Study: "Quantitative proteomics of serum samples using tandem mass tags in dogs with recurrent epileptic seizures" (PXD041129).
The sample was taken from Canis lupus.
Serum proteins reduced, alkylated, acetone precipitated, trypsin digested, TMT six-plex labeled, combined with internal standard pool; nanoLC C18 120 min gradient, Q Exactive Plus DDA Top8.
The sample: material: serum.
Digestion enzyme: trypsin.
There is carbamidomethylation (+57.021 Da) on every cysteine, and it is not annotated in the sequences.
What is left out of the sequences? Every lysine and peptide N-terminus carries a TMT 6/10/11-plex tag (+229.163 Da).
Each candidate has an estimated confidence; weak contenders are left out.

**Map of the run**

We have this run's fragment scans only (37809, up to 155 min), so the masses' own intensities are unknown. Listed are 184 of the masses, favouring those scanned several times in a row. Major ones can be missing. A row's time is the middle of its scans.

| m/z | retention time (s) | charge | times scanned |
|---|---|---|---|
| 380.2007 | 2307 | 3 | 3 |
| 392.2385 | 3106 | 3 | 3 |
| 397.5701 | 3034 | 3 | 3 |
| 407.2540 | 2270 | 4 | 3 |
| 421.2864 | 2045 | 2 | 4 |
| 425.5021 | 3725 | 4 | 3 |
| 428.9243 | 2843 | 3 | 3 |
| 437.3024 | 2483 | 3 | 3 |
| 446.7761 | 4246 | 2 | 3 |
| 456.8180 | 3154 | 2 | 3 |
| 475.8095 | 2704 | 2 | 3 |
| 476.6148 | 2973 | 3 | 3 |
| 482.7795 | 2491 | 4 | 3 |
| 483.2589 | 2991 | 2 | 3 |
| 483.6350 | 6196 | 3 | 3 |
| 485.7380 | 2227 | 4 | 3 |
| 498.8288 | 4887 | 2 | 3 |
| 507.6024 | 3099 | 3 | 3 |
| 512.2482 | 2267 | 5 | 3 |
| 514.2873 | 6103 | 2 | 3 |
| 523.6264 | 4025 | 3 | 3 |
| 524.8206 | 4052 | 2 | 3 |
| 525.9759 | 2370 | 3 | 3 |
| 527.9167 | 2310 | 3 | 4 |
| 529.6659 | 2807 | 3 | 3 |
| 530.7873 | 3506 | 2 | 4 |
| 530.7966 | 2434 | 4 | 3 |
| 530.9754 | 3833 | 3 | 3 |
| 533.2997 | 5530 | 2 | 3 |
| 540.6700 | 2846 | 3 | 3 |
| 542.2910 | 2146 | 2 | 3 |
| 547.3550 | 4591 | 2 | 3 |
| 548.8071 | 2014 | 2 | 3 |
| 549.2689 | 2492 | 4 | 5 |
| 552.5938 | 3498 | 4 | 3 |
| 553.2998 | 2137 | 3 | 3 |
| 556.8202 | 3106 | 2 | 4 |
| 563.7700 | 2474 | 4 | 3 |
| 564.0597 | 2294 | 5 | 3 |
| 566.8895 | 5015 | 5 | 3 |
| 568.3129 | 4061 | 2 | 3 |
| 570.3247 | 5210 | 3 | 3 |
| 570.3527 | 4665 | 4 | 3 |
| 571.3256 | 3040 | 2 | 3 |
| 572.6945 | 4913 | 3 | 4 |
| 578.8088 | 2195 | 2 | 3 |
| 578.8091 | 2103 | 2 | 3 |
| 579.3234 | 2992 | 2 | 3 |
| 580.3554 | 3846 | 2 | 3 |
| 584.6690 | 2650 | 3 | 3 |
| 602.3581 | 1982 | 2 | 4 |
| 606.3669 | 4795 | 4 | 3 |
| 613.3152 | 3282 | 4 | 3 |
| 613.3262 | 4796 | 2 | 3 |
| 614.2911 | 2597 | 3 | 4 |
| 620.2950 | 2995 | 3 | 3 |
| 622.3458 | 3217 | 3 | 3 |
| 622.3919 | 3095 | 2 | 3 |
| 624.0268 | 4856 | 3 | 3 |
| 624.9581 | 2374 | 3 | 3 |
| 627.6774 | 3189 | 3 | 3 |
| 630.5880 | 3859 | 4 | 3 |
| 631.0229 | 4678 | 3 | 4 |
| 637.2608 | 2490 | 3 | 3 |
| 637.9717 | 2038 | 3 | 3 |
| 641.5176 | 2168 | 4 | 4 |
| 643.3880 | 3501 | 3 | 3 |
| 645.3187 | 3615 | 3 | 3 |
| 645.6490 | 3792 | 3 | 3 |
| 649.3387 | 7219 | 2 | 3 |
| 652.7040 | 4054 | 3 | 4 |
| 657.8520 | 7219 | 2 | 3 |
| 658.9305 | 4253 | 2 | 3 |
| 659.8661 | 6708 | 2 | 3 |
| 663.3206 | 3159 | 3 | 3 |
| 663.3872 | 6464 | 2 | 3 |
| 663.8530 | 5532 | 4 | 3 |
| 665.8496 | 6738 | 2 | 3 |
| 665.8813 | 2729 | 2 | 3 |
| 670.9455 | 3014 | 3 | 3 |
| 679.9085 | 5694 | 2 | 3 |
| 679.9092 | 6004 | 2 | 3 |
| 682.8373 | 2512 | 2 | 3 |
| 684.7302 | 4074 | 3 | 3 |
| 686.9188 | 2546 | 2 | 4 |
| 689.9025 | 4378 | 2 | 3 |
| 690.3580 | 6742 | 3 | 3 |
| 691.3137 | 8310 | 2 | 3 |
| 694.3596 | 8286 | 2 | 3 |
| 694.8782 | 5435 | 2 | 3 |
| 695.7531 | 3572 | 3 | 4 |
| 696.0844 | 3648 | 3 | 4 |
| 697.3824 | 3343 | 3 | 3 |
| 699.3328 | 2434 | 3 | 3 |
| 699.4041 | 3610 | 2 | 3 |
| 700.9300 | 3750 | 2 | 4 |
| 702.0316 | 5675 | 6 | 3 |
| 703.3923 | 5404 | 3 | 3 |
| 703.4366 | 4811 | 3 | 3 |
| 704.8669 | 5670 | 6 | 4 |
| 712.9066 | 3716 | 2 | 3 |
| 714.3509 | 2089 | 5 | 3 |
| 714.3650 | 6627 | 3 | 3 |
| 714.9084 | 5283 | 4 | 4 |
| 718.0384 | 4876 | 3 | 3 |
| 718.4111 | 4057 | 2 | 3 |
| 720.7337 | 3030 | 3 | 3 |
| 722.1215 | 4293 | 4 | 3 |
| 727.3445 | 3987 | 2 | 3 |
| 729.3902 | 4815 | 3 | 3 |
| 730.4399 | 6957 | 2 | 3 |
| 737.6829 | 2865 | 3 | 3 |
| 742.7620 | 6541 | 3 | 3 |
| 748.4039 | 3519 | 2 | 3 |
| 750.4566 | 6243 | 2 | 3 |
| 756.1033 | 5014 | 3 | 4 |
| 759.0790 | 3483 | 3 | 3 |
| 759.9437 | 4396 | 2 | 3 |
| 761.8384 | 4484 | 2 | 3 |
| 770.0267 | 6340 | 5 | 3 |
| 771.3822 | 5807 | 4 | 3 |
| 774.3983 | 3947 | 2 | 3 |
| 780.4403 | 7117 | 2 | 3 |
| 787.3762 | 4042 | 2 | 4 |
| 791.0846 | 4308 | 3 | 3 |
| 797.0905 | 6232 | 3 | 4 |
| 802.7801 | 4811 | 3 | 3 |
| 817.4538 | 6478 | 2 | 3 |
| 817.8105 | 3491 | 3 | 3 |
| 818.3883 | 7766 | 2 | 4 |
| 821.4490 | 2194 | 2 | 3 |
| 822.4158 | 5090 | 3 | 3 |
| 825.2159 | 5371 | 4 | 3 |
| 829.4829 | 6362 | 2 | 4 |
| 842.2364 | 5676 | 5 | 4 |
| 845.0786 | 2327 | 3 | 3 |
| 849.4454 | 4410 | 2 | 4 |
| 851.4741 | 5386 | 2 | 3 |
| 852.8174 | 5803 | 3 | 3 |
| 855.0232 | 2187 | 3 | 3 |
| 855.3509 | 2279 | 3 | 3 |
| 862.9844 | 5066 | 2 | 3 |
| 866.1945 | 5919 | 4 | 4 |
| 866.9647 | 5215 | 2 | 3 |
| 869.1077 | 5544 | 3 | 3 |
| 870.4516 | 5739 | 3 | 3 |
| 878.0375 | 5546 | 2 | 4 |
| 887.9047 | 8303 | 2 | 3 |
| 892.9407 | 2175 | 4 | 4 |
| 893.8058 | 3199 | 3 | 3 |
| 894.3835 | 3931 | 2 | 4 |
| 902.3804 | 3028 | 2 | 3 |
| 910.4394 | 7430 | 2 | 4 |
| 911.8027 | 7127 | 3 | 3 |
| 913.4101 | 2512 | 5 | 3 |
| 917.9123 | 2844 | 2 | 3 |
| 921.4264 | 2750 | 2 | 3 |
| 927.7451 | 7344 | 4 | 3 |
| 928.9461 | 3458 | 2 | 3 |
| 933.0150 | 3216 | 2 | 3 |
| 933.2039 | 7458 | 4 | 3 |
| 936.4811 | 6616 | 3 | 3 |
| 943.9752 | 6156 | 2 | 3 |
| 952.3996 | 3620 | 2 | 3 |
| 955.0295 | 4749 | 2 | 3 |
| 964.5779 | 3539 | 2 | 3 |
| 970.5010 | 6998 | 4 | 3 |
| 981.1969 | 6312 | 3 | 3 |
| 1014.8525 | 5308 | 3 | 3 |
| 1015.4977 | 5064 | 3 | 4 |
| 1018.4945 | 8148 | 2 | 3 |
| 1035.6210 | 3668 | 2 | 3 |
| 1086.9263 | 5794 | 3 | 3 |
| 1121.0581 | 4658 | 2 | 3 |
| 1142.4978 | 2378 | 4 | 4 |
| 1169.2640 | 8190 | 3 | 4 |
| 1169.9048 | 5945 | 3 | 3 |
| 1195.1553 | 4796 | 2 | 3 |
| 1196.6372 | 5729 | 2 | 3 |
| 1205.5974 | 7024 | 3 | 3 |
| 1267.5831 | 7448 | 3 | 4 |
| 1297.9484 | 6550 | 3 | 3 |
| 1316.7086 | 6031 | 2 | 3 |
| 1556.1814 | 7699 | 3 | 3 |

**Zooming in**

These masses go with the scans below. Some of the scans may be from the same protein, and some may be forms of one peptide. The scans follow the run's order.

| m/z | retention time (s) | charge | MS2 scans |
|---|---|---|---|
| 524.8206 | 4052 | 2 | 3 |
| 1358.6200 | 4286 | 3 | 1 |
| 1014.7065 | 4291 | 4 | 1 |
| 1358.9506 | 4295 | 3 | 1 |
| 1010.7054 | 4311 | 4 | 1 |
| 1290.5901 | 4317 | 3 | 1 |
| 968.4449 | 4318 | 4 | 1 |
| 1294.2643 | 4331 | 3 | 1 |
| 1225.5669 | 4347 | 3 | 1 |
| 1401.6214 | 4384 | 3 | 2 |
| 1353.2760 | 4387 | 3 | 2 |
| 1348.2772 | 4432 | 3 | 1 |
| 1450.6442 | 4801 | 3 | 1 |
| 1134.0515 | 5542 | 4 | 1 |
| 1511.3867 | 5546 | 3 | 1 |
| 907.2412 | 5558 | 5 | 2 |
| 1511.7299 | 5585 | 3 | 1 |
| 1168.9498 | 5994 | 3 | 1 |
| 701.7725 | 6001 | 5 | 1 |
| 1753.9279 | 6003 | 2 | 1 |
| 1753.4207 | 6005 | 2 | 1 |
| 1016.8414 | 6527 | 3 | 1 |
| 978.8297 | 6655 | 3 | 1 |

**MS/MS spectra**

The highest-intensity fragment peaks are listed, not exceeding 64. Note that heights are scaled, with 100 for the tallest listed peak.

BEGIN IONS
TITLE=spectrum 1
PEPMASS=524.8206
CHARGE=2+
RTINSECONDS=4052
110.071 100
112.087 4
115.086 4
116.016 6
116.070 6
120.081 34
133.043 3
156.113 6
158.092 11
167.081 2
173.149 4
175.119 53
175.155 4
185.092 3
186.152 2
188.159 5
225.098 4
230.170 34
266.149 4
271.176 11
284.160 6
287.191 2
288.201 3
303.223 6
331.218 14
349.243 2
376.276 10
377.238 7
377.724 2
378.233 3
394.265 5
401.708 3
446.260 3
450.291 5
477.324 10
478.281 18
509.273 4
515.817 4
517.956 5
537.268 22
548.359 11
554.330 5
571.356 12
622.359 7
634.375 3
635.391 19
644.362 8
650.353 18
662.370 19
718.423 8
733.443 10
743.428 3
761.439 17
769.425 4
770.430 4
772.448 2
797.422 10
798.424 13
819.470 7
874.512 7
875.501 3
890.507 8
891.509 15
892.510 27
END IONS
Peak annotations:
y1 175.119
y2 288.201
y5 571.356
y6 718.423
b1 331.218
b2 478.281
b4 662.370
b5 761.439
y1-NH3 158.092
y2-NH3 271.176
y5-NH3 554.330
b4-H2O 644.362
b5-H2O 743.428
a1 303.223
a2 450.291
a4 634.375
a5 733.443
prec-H2O(2+) 515.817
internal PSV-H2O 266.149
internal PSV 284.160
imm(R-NH3) 112.087
imm(F) 120.081
tag ion 230.170
Possible identities:
#1 TFPSVLR [98%]
Protein: Ig-like domain-containing protein (A0A8C0Q5S7)
Likely co-fragmented peptide: FCLFHSATK (3+, m/z 523.63): y1 376.276, y2 477.324, b2 537.268, y3 548.359, y4 635.391, b3 650.353, y5 772.448, b4 797.422

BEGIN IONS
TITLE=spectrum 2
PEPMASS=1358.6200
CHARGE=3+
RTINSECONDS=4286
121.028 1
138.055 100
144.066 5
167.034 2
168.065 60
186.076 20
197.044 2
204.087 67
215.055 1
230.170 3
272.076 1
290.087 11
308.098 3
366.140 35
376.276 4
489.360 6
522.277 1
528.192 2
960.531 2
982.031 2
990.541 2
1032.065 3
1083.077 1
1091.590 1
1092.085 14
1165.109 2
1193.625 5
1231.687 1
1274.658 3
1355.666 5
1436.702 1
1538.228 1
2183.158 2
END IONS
Peak annotations:
y1 376.276
y2 489.360
y6 960.531
y9 1231.687
b2 522.277
HexNAc fragment 138.055
HexNAc fragment 144.066
HexNAc-2H2O 168.065
HexNAc-H2O 186.076
HexNAc 204.087
HexHexNAc 366.140
Hex2HexNAc 528.192
Y0(2+) 990.541
Y1(2+) 1092.085
Y1+Fuc(2+) 1165.109
Y2(2+) 1193.625
Y3(2+) 1274.658
Y4(2+) 1355.666
Y5(2+) 1436.702
Y1 2183.158
tag ion 230.170
Possible identities:
#1 YENLSAINNQDIK carrying about 2093 Da of N-glycan of unsettled composition, taking the precursor as the M+1 isotope peak [90%]
Protein: Ig-like domain-containing protein (A0A8C0Q5S7)

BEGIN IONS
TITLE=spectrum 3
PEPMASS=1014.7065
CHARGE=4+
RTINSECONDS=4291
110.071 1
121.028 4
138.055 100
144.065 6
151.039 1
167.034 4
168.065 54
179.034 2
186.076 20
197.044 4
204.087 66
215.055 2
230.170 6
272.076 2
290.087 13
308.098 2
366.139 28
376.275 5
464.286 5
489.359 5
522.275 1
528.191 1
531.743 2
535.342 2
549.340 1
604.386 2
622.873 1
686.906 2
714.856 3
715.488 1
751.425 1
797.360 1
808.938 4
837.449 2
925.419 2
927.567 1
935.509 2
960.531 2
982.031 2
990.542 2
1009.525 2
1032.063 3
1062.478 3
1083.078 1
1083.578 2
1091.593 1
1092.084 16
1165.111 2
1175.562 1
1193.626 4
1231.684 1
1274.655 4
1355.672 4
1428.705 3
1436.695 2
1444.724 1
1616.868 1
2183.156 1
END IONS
Peak annotations:
y1 376.275
y2 489.359
y3 604.386
y6 960.531
y9 1231.684
b2 522.275
HexNAc fragment 138.055
HexNAc fragment 144.065
HexNAc-2H2O 168.065
HexNAc-H2O 186.076
HexNAc 204.087
NeuGc-H2O 290.087
NeuGc 308.098
HexHexNAc 366.139
Hex2HexNAc 528.191
Y0(2+) 990.542
Y1(2+) 1092.084
Y1+Fuc(2+) 1165.111
Y2(2+) 1193.626
Y3(2+) 1274.655
Y4(2+) 1355.672
Y5(2+) 1436.695
Y1 2183.156
tag ion 230.170
Possible identities:
#1 YEN(HexNAc4Hex5Fuc1NeuGc1)LSAINNQDIK [90%]
Protein: Ig-like domain-containing protein (A0A8C0Q5S7)

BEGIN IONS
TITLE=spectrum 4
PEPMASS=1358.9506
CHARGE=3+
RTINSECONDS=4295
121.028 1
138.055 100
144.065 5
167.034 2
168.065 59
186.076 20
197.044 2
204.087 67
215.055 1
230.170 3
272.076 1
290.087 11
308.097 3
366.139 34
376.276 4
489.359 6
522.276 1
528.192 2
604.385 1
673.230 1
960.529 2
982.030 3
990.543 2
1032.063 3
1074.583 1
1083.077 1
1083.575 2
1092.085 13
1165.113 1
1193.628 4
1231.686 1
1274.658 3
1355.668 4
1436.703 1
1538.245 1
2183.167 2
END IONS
Peak annotations:
y1 376.276
y2 489.359
y3 604.385
y6 960.529
y9 1231.686
b2 522.276
HexNAc fragment 138.055
HexNAc fragment 144.065
HexNAc-2H2O 168.065
HexNAc-H2O 186.076
HexNAc 204.087
HexHexNAc 366.139
Hex2HexNAc 528.192
Y0(2+) 990.543
Y1(2+) 1092.085
Y1+Fuc(2+) 1165.113
Y2(2+) 1193.628
Y3(2+) 1274.658
Y4(2+) 1355.668
Y5(2+) 1436.703
Y1 2183.167
tag ion 230.170
Possible identities:
#1 YENLSAINNQDIK plus an N-glycan near 2093 Da; its composition is open, taking the precursor as the M+2 isotope peak [90%]
Protein: Ig-like domain-containing protein (A0A8C0Q5S7)

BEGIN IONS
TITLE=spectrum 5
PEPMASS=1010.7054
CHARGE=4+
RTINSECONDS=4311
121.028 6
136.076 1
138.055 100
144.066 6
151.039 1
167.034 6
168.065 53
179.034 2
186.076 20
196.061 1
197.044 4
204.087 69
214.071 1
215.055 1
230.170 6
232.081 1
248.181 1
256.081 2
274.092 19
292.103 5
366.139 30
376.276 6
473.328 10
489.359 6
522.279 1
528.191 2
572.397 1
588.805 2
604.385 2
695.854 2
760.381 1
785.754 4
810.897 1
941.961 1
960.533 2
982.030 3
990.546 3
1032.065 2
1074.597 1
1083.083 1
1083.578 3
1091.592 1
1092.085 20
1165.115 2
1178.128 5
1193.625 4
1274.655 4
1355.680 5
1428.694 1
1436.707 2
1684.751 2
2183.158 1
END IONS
Peak annotations:
y1 376.276
y2 489.359
y3 604.385
y6 960.533
b2 522.279
HexNAc fragment 138.055
HexNAc fragment 144.066
HexNAc-2H2O 168.065
HexNAc-H2O 186.076
HexNAc 204.087
NeuAc-H2O 274.092
NeuAc 292.103
HexHexNAc 366.139
Hex2HexNAc 528.191
Y0(2+) 990.546
Y1(2+) 1092.085
Y1+Fuc(2+) 1165.115
Y2(2+) 1193.625
Y3(2+) 1274.655
Y4(2+) 1355.680
Y5(2+) 1436.707
Y1 2183.158
imm(Y) 136.076
tag ion 230.170
Possible identities:
#1 YEN(HexNAc4Hex5Fuc1NeuAc1)LSAINNQDIK [90%]
Protein: Ig-like domain-containing protein (A0A8C0Q5S7)

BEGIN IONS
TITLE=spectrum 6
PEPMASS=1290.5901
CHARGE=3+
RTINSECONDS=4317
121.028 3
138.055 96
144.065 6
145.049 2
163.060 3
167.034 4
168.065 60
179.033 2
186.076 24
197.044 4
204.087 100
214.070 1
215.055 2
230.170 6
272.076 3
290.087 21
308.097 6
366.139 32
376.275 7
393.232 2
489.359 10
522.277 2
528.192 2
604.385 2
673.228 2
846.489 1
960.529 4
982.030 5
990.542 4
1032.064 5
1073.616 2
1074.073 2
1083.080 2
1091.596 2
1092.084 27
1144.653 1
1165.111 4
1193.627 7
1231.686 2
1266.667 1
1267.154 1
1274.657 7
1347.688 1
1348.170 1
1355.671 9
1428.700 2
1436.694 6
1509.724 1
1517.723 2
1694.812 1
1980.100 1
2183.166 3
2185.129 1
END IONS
Peak annotations:
y1 376.275
y2 489.359
y3 604.385
y5 846.489
y6 960.529
y7 1073.616
y8 1144.653
y9 1231.686
b1 393.232
b2 522.277
HexNAc fragment 138.055
HexNAc fragment 144.065
HexNAc-2H2O 168.065
HexNAc-H2O 186.076
HexNAc 204.087
NeuGc-H2O 290.087
NeuGc 308.097
HexHexNAc 366.139
Hex2HexNAc 528.192
Y0(2+) 990.542
Y1(2+) 1092.084
Y2(2+) 1193.627
Y3(2+) 1274.657
Y4(2+) 1355.671
Y5(2+) 1436.694
Y0 1980.100
Y1 2183.166
tag ion 230.170
Possible identities:
#1 YENLSAINNQDIK plus an N-glycan near 1889 Da; its composition is open, taking the precursor as the M+1 isotope peak [90%]
Protein: Ig-like domain-containing protein (A0A8C0Q5S7)

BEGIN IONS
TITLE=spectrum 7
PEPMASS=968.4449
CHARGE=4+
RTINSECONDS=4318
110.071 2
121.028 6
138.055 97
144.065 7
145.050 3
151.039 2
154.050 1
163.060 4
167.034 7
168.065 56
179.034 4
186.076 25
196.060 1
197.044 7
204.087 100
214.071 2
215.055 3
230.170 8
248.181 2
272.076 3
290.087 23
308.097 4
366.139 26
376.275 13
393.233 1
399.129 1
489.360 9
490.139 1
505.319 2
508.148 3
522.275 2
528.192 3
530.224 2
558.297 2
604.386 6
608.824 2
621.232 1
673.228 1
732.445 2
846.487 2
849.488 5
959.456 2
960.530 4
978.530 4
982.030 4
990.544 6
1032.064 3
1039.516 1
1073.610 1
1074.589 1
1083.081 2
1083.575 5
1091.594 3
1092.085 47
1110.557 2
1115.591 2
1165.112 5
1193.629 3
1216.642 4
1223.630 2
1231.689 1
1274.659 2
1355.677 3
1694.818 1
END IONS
Peak annotations:
y1 376.275
y2 489.360
y3 604.386
y4 732.445
y5 846.487
y6 960.530
y7 1073.610
y9 1231.689
b1 393.233
b2 522.275
HexNAc fragment 138.055
HexNAc fragment 144.065
HexNAc-2H2O 168.065
HexNAc-H2O 186.076
HexNAc 204.087
NeuGc-H2O 290.087
NeuGc 308.097
HexHexNAc 366.139
Hex2HexNAc 528.192
Y0(2+) 990.544
Y1(2+) 1092.085
Y2(2+) 1193.629
Y3(2+) 1274.659
Y4(2+) 1355.677
tag ion 230.170
Possible identities:
#1 YENLSAINNQDIK carrying about 1889 Da of N-glycan of unsettled composition, taking the precursor as the M+2 isotope peak [90%]
Protein: Ig-like domain-containing protein (A0A8C0Q5S7)

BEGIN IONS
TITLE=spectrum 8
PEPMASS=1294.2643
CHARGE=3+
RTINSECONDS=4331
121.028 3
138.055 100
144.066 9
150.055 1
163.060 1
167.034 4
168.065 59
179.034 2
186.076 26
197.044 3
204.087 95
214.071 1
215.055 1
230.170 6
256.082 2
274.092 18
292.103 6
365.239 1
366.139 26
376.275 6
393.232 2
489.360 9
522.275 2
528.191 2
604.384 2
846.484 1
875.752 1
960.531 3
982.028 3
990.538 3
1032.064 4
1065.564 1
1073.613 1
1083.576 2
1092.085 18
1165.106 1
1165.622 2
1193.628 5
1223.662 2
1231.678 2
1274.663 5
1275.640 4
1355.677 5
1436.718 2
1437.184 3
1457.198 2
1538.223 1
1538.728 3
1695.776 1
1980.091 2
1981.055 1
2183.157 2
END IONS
Peak annotations:
y1 376.275
y2 489.360
y3 604.384
y5 846.484
y6 960.531
y7 1073.613
y9 1231.678
b1 393.232
b2 522.275
a1 365.239
HexNAc fragment 138.055
HexNAc fragment 144.066
HexNAc-2H2O 168.065
HexNAc-H2O 186.076
HexNAc 204.087
HexHexNAc 366.139
Hex2HexNAc 528.191
Y0(2+) 990.538
Y1(2+) 1092.085
Y1+Fuc(2+) 1165.106
Y2(2+) 1193.628
Y4(2+) 1355.677
Y0 1980.091
Y1 2183.157
tag ion 230.170
Possible identities:
#1 YENLSAINNQDIK with an N-glycan of about 1899 Da, composition not settled, taking the precursor as the M+2 isotope peak [90%]
Protein: Ig-like domain-containing protein (A0A8C0Q5S7)

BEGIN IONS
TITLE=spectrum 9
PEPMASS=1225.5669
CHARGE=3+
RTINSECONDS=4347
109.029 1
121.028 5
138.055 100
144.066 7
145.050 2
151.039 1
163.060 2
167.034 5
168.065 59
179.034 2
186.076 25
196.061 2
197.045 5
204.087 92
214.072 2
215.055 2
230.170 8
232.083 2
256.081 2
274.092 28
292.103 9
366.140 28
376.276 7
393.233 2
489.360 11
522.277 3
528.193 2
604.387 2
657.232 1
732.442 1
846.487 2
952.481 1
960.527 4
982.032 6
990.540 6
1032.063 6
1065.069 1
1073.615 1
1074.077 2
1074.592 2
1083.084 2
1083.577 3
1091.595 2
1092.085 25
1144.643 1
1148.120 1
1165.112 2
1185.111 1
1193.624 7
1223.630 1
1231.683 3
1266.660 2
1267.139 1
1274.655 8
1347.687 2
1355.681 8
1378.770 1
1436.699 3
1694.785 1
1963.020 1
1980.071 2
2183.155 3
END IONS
Peak annotations:
y1 376.276
y2 489.360
y3 604.387
y4 732.442
y5 846.487
y6 960.527
y7 1073.615
y8 1144.643
y9 1231.683
b1 393.233
b2 522.277
HexNAc fragment 138.055
HexNAc fragment 144.066
HexNAc-2H2O 168.065
HexNAc-H2O 186.076
HexNAc 204.087
NeuAc-H2O 274.092
NeuAc 292.103
HexHexNAc 366.140
Hex2HexNAc 528.193
HexHexNAcNeuAc 657.232
Y0(2+) 990.540
Y1(2+) 1092.085
Y1+Fuc(2+) 1165.112
Y2(2+) 1193.624
Y2+Fuc(2+) 1266.660
Y3(2+) 1274.655
Y4(2+) 1355.681
Y5(2+) 1436.699
Y0 1980.071
Y1 2183.155
tag ion 230.170
Possible identities:
#1 YEN(HexNAc3Hex4Fuc1NeuAc1)LSAINNQDIK [90%]
Protein: Ig-like domain-containing protein (A0A8C0Q5S7)

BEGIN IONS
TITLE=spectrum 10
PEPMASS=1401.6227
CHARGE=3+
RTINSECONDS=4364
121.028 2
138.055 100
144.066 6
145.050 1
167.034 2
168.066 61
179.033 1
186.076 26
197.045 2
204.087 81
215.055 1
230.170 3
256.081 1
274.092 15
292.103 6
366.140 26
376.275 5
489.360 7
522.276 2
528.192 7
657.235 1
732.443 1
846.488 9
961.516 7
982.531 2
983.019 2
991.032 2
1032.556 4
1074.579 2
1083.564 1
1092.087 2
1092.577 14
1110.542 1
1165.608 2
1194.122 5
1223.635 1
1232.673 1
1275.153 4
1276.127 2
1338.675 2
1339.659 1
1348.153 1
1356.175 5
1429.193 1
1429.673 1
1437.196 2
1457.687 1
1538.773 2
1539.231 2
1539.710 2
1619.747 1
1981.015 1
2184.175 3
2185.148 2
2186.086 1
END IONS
Peak annotations: no ion series assigned
Possible identities: no confident match

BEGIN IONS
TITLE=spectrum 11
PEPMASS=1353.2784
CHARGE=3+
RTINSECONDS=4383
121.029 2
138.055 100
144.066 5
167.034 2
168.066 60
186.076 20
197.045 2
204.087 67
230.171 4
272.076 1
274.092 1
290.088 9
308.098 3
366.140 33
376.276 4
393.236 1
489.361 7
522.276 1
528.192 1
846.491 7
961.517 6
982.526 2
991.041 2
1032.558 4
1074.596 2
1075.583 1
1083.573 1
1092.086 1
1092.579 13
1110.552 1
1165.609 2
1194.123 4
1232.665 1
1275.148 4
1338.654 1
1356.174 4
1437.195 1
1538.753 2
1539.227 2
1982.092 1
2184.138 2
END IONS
Peak annotations: no ion series assigned
Possible identities: not identified

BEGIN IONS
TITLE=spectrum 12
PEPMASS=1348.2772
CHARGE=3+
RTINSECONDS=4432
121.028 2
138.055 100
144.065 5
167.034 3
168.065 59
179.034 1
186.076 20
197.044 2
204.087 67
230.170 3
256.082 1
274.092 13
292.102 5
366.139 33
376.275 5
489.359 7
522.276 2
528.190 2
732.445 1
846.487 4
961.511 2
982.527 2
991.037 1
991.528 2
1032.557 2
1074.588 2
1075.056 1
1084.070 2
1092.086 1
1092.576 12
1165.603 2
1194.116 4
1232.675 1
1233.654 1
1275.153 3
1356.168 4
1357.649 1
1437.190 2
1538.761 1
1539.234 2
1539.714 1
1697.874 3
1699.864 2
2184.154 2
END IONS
Peak annotations: no ion series assigned
Possible identities: no reliable match

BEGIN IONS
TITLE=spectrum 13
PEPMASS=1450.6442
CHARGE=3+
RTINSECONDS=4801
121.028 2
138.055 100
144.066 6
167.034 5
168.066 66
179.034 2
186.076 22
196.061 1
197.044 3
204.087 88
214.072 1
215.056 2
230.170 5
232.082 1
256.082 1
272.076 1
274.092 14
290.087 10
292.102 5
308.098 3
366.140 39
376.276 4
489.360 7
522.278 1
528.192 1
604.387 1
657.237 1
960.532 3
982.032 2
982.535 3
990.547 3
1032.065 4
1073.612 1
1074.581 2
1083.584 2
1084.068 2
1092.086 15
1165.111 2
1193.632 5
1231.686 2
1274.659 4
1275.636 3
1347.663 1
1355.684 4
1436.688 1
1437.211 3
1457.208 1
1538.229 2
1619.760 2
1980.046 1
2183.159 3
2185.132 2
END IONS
Peak annotations:
y1 376.276
y2 489.360
y3 604.387
y6 960.532
y7 1073.612
y9 1231.686
b2 522.278
HexNAc fragment 138.055
HexNAc fragment 144.066
HexNAc-2H2O 168.066
HexNAc-H2O 186.076
HexNAc 204.087
NeuAc-H2O 274.092
NeuAc 292.102
HexHexNAc 366.140
Hex2HexNAc 528.192
HexHexNAcNeuAc 657.237
Y0(2+) 990.547
Y1(2+) 1092.086
Y1+Fuc(2+) 1165.111
Y2(2+) 1193.632
Y3(2+) 1274.659
Y4(2+) 1355.684
Y1 2183.159
tag ion 230.170
Possible identities:
#1 YENLSAINNQDIK carrying about 2368 Da of N-glycan of unsettled composition, taking the precursor as the M+2 isotope peak [90%]
Protein: Ig-like domain-containing protein (A0A8C0Q5S7)

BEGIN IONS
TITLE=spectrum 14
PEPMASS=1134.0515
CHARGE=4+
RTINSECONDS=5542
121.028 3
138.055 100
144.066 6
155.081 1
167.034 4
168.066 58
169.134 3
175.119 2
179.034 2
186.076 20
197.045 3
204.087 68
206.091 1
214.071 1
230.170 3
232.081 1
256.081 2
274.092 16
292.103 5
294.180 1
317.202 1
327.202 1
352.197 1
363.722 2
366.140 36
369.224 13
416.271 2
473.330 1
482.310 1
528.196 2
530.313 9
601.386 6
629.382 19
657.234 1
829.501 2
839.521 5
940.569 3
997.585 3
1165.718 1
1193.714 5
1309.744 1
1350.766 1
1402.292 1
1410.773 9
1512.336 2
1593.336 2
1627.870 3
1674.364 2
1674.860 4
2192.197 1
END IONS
Peak annotations: no ion series assigned
Possible identities: not identified

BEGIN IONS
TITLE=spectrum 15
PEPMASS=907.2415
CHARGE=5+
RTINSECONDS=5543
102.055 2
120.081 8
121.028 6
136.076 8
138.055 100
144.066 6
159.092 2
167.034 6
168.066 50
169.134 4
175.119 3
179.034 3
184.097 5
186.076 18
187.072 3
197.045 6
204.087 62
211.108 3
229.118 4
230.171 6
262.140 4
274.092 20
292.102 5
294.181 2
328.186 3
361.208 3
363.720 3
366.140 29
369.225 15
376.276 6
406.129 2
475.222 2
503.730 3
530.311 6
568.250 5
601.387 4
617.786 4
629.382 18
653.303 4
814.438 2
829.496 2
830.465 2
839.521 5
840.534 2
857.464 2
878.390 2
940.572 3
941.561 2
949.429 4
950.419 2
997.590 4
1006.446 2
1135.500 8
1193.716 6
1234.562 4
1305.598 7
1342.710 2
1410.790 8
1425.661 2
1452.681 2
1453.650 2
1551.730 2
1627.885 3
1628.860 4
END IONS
Peak annotations: no ion series assigned
Possible identities: no confident match

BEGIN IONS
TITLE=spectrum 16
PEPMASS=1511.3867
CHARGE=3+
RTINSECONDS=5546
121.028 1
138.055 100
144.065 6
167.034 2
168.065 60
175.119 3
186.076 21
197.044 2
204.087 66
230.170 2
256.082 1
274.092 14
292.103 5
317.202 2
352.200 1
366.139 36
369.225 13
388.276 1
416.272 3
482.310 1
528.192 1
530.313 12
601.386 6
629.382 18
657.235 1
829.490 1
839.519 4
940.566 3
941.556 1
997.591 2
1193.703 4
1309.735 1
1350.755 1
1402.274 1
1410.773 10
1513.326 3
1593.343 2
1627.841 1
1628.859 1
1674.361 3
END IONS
Peak annotations: no ion series assigned
Possible identities: none found

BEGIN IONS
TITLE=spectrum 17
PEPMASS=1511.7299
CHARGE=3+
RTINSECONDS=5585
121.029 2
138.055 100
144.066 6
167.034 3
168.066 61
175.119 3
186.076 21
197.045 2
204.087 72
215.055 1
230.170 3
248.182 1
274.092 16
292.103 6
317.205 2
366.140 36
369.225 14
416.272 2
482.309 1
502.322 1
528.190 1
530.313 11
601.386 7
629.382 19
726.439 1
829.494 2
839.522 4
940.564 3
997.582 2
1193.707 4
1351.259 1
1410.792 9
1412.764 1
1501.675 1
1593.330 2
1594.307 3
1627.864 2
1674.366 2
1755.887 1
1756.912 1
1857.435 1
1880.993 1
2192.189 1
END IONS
Peak annotations:
y1 175.119
y3 369.225
y4 482.309
y7 829.494
b1 317.205
b2 416.272
b3 530.313
b4 629.382
b5 726.439
b6 839.522
b7 940.564
b8 997.582
b10 1193.707
a3 502.322
a4 601.386
HexNAc fragment 138.055
HexNAc fragment 144.066
HexNAc-2H2O 168.066
HexNAc-H2O 186.076
HexNAc 204.087
NeuAc-H2O 274.092
NeuAc 292.103
HexHexNAc 366.140
Hex2HexNAc 528.190
Y1(2+) 1410.792
Y4(2+) 1674.366
tag ion 230.170
Possible identities:
#1 SVNVPITGPVPTSPN(HexNAc4Hex5NeuAc1)VTVFIPPR as its M+2 isotope [90%]
Protein: Ig-like domain-containing protein (A0A8C0Q5S7)

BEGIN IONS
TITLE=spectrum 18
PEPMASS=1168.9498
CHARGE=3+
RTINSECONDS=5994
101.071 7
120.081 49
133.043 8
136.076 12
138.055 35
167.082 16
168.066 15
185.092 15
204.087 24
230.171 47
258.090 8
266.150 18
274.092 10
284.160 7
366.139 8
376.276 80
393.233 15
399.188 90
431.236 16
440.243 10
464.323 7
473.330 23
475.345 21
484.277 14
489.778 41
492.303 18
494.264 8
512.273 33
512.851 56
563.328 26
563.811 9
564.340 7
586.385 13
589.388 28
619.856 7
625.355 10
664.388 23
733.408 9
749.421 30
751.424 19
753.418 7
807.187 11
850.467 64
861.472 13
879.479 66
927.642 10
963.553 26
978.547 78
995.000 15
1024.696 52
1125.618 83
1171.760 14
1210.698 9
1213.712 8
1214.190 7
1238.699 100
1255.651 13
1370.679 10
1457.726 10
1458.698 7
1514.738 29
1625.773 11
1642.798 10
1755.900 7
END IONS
Peak annotations:
y1 376.276
y2 475.345
y3 589.388
y4 749.421
y5 850.467
y6 963.553
y7(2+) 563.811
y8 1255.651
y9 1370.679
y10 1457.726
y11 1514.738
y12 1642.798
b1 393.233
b2 492.303
b4 664.388
b5 751.424
b6 879.479
b7 978.547
b8 1125.618
b9 1238.699
y12-NH3 1625.773
b5-H2O 733.408
b6-H2O 861.472
a9 1210.698
internal PS-H2O 167.082
internal PS 185.092
internal PSV-H2O 266.150
internal PSV 284.160
internal PSVD 399.188
internal PSVDI 512.273
internal PSVDII 625.355
imm(Q) 101.071
imm(F) 120.081
imm(C(cam)) 133.043
imm(Y) 136.076
tag ion 230.171
Possible identities:
#1 YVATSQVFLPSVDIIQGSDEYITCNVK [99%]
Protein: Ig-like domain-containing protein (A0A8C0Q5S7)

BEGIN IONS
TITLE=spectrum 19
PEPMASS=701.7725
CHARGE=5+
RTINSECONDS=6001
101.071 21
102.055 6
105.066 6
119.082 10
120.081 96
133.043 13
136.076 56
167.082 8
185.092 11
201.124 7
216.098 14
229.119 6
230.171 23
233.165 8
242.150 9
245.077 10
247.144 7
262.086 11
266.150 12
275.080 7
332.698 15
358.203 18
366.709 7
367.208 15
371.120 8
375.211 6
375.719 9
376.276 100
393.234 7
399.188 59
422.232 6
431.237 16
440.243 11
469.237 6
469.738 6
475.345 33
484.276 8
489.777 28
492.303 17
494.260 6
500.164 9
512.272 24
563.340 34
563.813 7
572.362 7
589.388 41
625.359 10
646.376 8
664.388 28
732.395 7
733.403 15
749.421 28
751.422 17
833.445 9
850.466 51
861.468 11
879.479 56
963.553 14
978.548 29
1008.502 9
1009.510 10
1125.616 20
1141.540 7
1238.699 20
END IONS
Same neutral mass as scan 18, at another charge and at about the same time. The peaks in common include scan 18's b9, y1, y2, y3, y4, y5, y6 and y7(2+).
Peak annotations:
y1 376.276
y2 475.345
y3 589.388
y4 749.421
y4(2+) 375.211
y5 850.466
y6 963.553
y7(2+) 563.813
b1 393.234
b2 492.303
b3 563.340
b4 664.388
b5 751.422
b6 879.479
b7 978.548
b8 1125.616
b9 1238.699
y3-NH3 572.362
y4-NH3 732.395
y5-NH3 833.445
b4-H2O 646.376
b5-H2O 733.403
b6-H2O 861.468
internal PS-H2O 167.082
internal PS 185.092
internal DI-CO 201.124
internal SQ 216.098
internal DI 229.119
internal IQ 242.150
internal DE 245.077
internal VF 247.144
internal TC 262.086
internal CN 275.080
internal PSVD 399.188
internal PSVDI 512.272
internal PSVDII 625.359
imm(Q) 101.071
imm(E) 102.055
imm(F) 120.081
imm(C(cam)) 133.043
imm(Y) 136.076
tag ion 230.171
Possible identities:
#1 YVATSQVFLPSVDIIQGSDEYITCNVK [99%]
Protein: Ig-like domain-containing protein (A0A8C0Q5S7)

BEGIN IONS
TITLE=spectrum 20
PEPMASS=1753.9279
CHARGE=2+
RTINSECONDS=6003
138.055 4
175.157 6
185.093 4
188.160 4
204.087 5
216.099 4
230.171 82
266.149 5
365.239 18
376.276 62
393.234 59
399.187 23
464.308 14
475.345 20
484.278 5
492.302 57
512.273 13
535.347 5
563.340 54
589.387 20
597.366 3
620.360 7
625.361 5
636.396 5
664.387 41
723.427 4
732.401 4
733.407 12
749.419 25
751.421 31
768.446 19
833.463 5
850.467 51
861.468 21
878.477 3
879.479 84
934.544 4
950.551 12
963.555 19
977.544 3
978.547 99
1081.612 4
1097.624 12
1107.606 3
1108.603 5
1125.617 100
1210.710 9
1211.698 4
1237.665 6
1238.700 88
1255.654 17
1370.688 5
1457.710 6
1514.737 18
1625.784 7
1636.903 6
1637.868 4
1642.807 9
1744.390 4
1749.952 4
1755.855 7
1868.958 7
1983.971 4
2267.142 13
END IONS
Peak annotations:
y1 376.276
y2 475.345
y3 589.387
y4 749.419
y5 850.467
y6 963.555
y8 1255.654
y9 1370.688
y10 1457.710
y11 1514.737
y12 1642.807
y14 1868.958
y18 2267.142
b1 393.234
b2 492.302
b3 563.340
b4 664.387
b5 751.421
b6 879.479
b7 978.547
b8 1125.617
b9 1238.700
b14 1749.952
y12-NH3 1625.784
b5-H2O 733.407
b6-H2O 861.468
b8-H2O 1107.606
a1 365.239
a2 464.308
a3 535.347
a4 636.396
a5 723.427
a7 950.551
a8 1097.624
a9 1210.710
internal PS 185.093
internal SQ 216.099
internal PSVD 399.187
internal PSVDI 512.273
internal PSVDII 625.361
tag ion 230.171
b8-H2O isotope 1108.603
Possible identities:
#1 YVATSQVFLPSVDIIQGSDEYITCNVK as its M+2 isotope [99%]
Protein: Ig-like domain-containing protein (A0A8C0Q5S7)

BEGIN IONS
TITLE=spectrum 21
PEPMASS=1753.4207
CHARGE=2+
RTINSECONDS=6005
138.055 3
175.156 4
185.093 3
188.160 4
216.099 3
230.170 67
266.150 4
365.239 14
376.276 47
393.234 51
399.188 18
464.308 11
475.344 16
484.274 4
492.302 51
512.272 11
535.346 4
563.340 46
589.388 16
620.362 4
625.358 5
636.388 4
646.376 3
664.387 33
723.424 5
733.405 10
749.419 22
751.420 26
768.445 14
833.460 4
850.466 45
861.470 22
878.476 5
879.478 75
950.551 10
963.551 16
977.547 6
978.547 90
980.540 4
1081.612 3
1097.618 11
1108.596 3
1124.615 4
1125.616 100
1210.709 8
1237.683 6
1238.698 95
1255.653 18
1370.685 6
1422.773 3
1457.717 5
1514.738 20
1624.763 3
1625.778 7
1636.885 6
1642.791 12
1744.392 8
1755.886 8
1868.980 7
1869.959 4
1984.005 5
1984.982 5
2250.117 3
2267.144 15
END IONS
Peak annotations:
y1 376.276
y2 475.344
y3 589.388
y4 749.419
y5 850.466
y6 963.551
y8 1255.653
y9 1370.685
y10 1457.717
y11 1514.738
y12 1642.791
y13 1755.886
y14 1868.980
y15 1984.005
y18 2267.144
b1 393.234
b2 492.302
b3 563.340
b4 664.387
b5 751.420
b6 879.478
b7 978.547
b8 1125.616
b9 1238.698
b11 1422.773
b13 1636.885
y12-NH3 1625.778
y18-NH3 2250.117
b4-H2O 646.376
b5-H2O 733.405
b6-H2O 861.470
b8-NH3 1108.596
a1 365.239
a2 464.308
a3 535.346
a4 636.388
a5 723.424
a7 950.551
a8 1097.618
a9 1210.709
internal PS 185.093
internal SQ 216.099
internal PSVD 399.188
internal PSVDI 512.272
internal PSVDII 625.358
tag ion 230.170
Possible identities:
#1 YVATSQVFLPSVDIIQGSDEYITCNVK as its M+1 isotope [99%]
Protein: Ig-like domain-containing protein (A0A8C0Q5S7)

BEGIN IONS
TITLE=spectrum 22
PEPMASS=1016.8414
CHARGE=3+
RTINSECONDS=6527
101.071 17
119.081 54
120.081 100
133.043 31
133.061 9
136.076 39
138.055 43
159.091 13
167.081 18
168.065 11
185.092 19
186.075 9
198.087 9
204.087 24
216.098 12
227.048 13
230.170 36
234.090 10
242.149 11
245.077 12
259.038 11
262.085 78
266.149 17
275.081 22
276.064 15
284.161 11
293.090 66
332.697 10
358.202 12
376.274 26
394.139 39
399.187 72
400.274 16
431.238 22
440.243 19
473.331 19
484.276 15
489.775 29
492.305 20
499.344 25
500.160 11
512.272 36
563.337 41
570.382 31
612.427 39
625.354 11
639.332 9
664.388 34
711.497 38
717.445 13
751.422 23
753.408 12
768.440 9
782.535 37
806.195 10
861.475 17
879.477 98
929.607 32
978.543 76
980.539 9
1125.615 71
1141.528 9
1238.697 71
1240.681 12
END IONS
Compared with scan 19, this peptide measures about 456.32 Da lighter. Recurring here: that scan's b2, b3, b4, b5, b6, b7, b8 and b9. Shifted by that mass: that scan's y3 to 133.061 (y1 here), y4 to 293.090 (y2 here), y5 to 394.139 (y3 here).
Peak annotations:
y1 133.061
y2 293.090
y3 394.139
b2 492.305
b3 563.337
b4 664.388
b5 751.422
b6 879.477
b7 978.543
b8 1125.615
b9 1238.697
y2-H2O 275.081
y2-NH3 276.064
b6-H2O 861.475
internal PS-H2O 167.081
internal PS 185.092
internal SQ-H2O 198.087
internal SQ 216.098
internal TC-CO 234.090
internal IQ 242.149
internal DE 245.077
internal TC 262.085
internal PSV-H2O 266.149
internal PSV 284.161
internal PSVD 399.187
internal PSVDI 512.272
internal PSVDII 625.354
imm(Q) 101.071
imm(F) 120.081
imm(C(cam)) 133.043
imm(Y) 136.076
tag ion 230.170
Possible identities:
#1 YVATSQVFLPSVDIIQGSDEYITCN [90%]
Protein: Ig-like domain-containing protein (A0A8C0Q5S7)

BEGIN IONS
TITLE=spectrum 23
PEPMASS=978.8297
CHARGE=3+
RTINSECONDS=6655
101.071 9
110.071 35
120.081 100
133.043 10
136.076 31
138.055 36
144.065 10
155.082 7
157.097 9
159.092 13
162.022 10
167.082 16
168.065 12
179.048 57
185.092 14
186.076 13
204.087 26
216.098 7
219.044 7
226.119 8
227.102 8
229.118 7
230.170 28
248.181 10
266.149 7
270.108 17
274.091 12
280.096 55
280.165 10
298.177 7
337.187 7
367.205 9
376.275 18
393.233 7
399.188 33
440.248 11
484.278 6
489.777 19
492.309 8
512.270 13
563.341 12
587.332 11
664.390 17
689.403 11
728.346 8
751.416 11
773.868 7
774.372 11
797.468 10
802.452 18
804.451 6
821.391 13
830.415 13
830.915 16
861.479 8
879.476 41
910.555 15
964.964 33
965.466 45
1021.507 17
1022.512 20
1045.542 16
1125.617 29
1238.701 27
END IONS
Compared with scan 22, the neutral mass is about 114.04 Da lighter. The peaks in common include that scan's b2, b3, b4, b5, b6, b8 and b9. Shifted by that mass: scan 22's y3 to 280.096 (y2 here).
Peak annotations:
y1 179.048
y2 280.096
b1 393.233
b2 492.309
b3 563.341
b4 664.390
b5 751.416
b6 879.476
b8 1125.617
b9 1238.701
b6-H2O 861.479
internal LPS-H2O 280.165
internal LPS 298.177
internal PSVD 399.188
internal PSVDI 512.270
imm(Q) 101.071
imm(F) 120.081
imm(C(cam)) 133.043
imm(Y) 136.076
tag ion 230.170
Possible identities:
#1 YVATSQVFLPSVDIIQGSDEYITC [90%]
Protein: Ig-like domain-containing protein (A0A8C0Q5S7)

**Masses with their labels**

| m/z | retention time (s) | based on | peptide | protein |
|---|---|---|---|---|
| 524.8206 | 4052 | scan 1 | TFPSVLR | Ig-like domain-containing protein (A0A8C0Q5S7) |
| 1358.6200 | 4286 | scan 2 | YENLSAINNQDIK carrying about 2093 Da of N-glycan of unsettled composition, taking the precursor as the M+1 isotope peak | Ig-like domain-containing protein (A0A8C0Q5S7) |
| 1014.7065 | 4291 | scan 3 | YEN(HexNAc4Hex5Fuc1NeuGc1)LSAINNQDIK | Ig-like domain-containing protein (A0A8C0Q5S7) |
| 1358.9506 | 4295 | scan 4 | YENLSAINNQDIK, glycosylated (about 2093 Da of glycan, composition uncertain), taking the precursor as the M+2 isotope peak | Ig-like domain-containing protein (A0A8C0Q5S7) |
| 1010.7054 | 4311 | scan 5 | YEN(HexNAc4Hex5Fuc1NeuAc1)LSAINNQDIK | Ig-like domain-containing protein (A0A8C0Q5S7) |
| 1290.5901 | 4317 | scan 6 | YENLSAINNQDIK, glycosylated (about 1889 Da of glycan, composition uncertain), taking the precursor as the M+1 isotope peak | Ig-like domain-containing protein (A0A8C0Q5S7) |
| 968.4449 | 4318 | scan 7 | YENLSAINNQDIK carrying about 1889 Da of N-glycan of unsettled composition, taking the precursor as the M+2 isotope peak | Ig-like domain-containing protein (A0A8C0Q5S7) |
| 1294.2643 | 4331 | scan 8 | YENLSAINNQDIK, glycosylated (about 1899 Da of glycan, composition uncertain), taking the precursor as the M+2 isotope peak | Ig-like domain-containing protein (A0A8C0Q5S7) |
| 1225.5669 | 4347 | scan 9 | YEN(HexNAc3Hex4Fuc1NeuAc1)LSAINNQDIK | Ig-like domain-containing protein (A0A8C0Q5S7) |
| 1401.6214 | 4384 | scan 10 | not assigned | - |
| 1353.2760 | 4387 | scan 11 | not assigned | - |
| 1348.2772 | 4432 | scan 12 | not assigned | - |
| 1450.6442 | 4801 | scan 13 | YENLSAINNQDIK plus an N-glycan near 2368 Da; its composition is open, taking the precursor as the M+2 isotope peak | Ig-like domain-containing protein (A0A8C0Q5S7) |
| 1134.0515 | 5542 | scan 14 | not assigned | - |
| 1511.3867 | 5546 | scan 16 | not assigned | - |
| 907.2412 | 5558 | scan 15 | not assigned | - |
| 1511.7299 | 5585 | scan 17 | SVNVPITGPVPTSPN(HexNAc4Hex5NeuAc1)VTVFIPPR as its M+2 isotope | Ig-like domain-containing protein (A0A8C0Q5S7) |
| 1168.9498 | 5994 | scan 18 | YVATSQVFLPSVDIIQGSDEYITCNVK | Ig-like domain-containing protein (A0A8C0Q5S7) |
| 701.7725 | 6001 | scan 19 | YVATSQVFLPSVDIIQGSDEYITCNVK | Ig-like domain-containing protein (A0A8C0Q5S7) |
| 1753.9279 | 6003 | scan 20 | YVATSQVFLPSVDIIQGSDEYITCNVK as its M+2 isotope | Ig-like domain-containing protein (A0A8C0Q5S7) |
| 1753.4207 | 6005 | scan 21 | YVATSQVFLPSVDIIQGSDEYITCNVK as its M+1 isotope | Ig-like domain-containing protein (A0A8C0Q5S7) |
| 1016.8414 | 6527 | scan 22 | YVATSQVFLPSVDIIQGSDEYITCN | Ig-like domain-containing protein (A0A8C0Q5S7) |
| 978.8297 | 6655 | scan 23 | YVATSQVFLPSVDIIQGSDEYITC | Ig-like domain-containing protein (A0A8C0Q5S7) |

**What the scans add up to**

- Scans 1, 2, 3, 4, 5, 6, 7, 8, 9, 13, 17, 18, 19, 20, 21, 22 and 23: 6 peptides of Ig-like domain-containing protein (A0A8C0Q5S7). These scans cover residues 19-38, 42-68 and 75-97 of its 485 residues.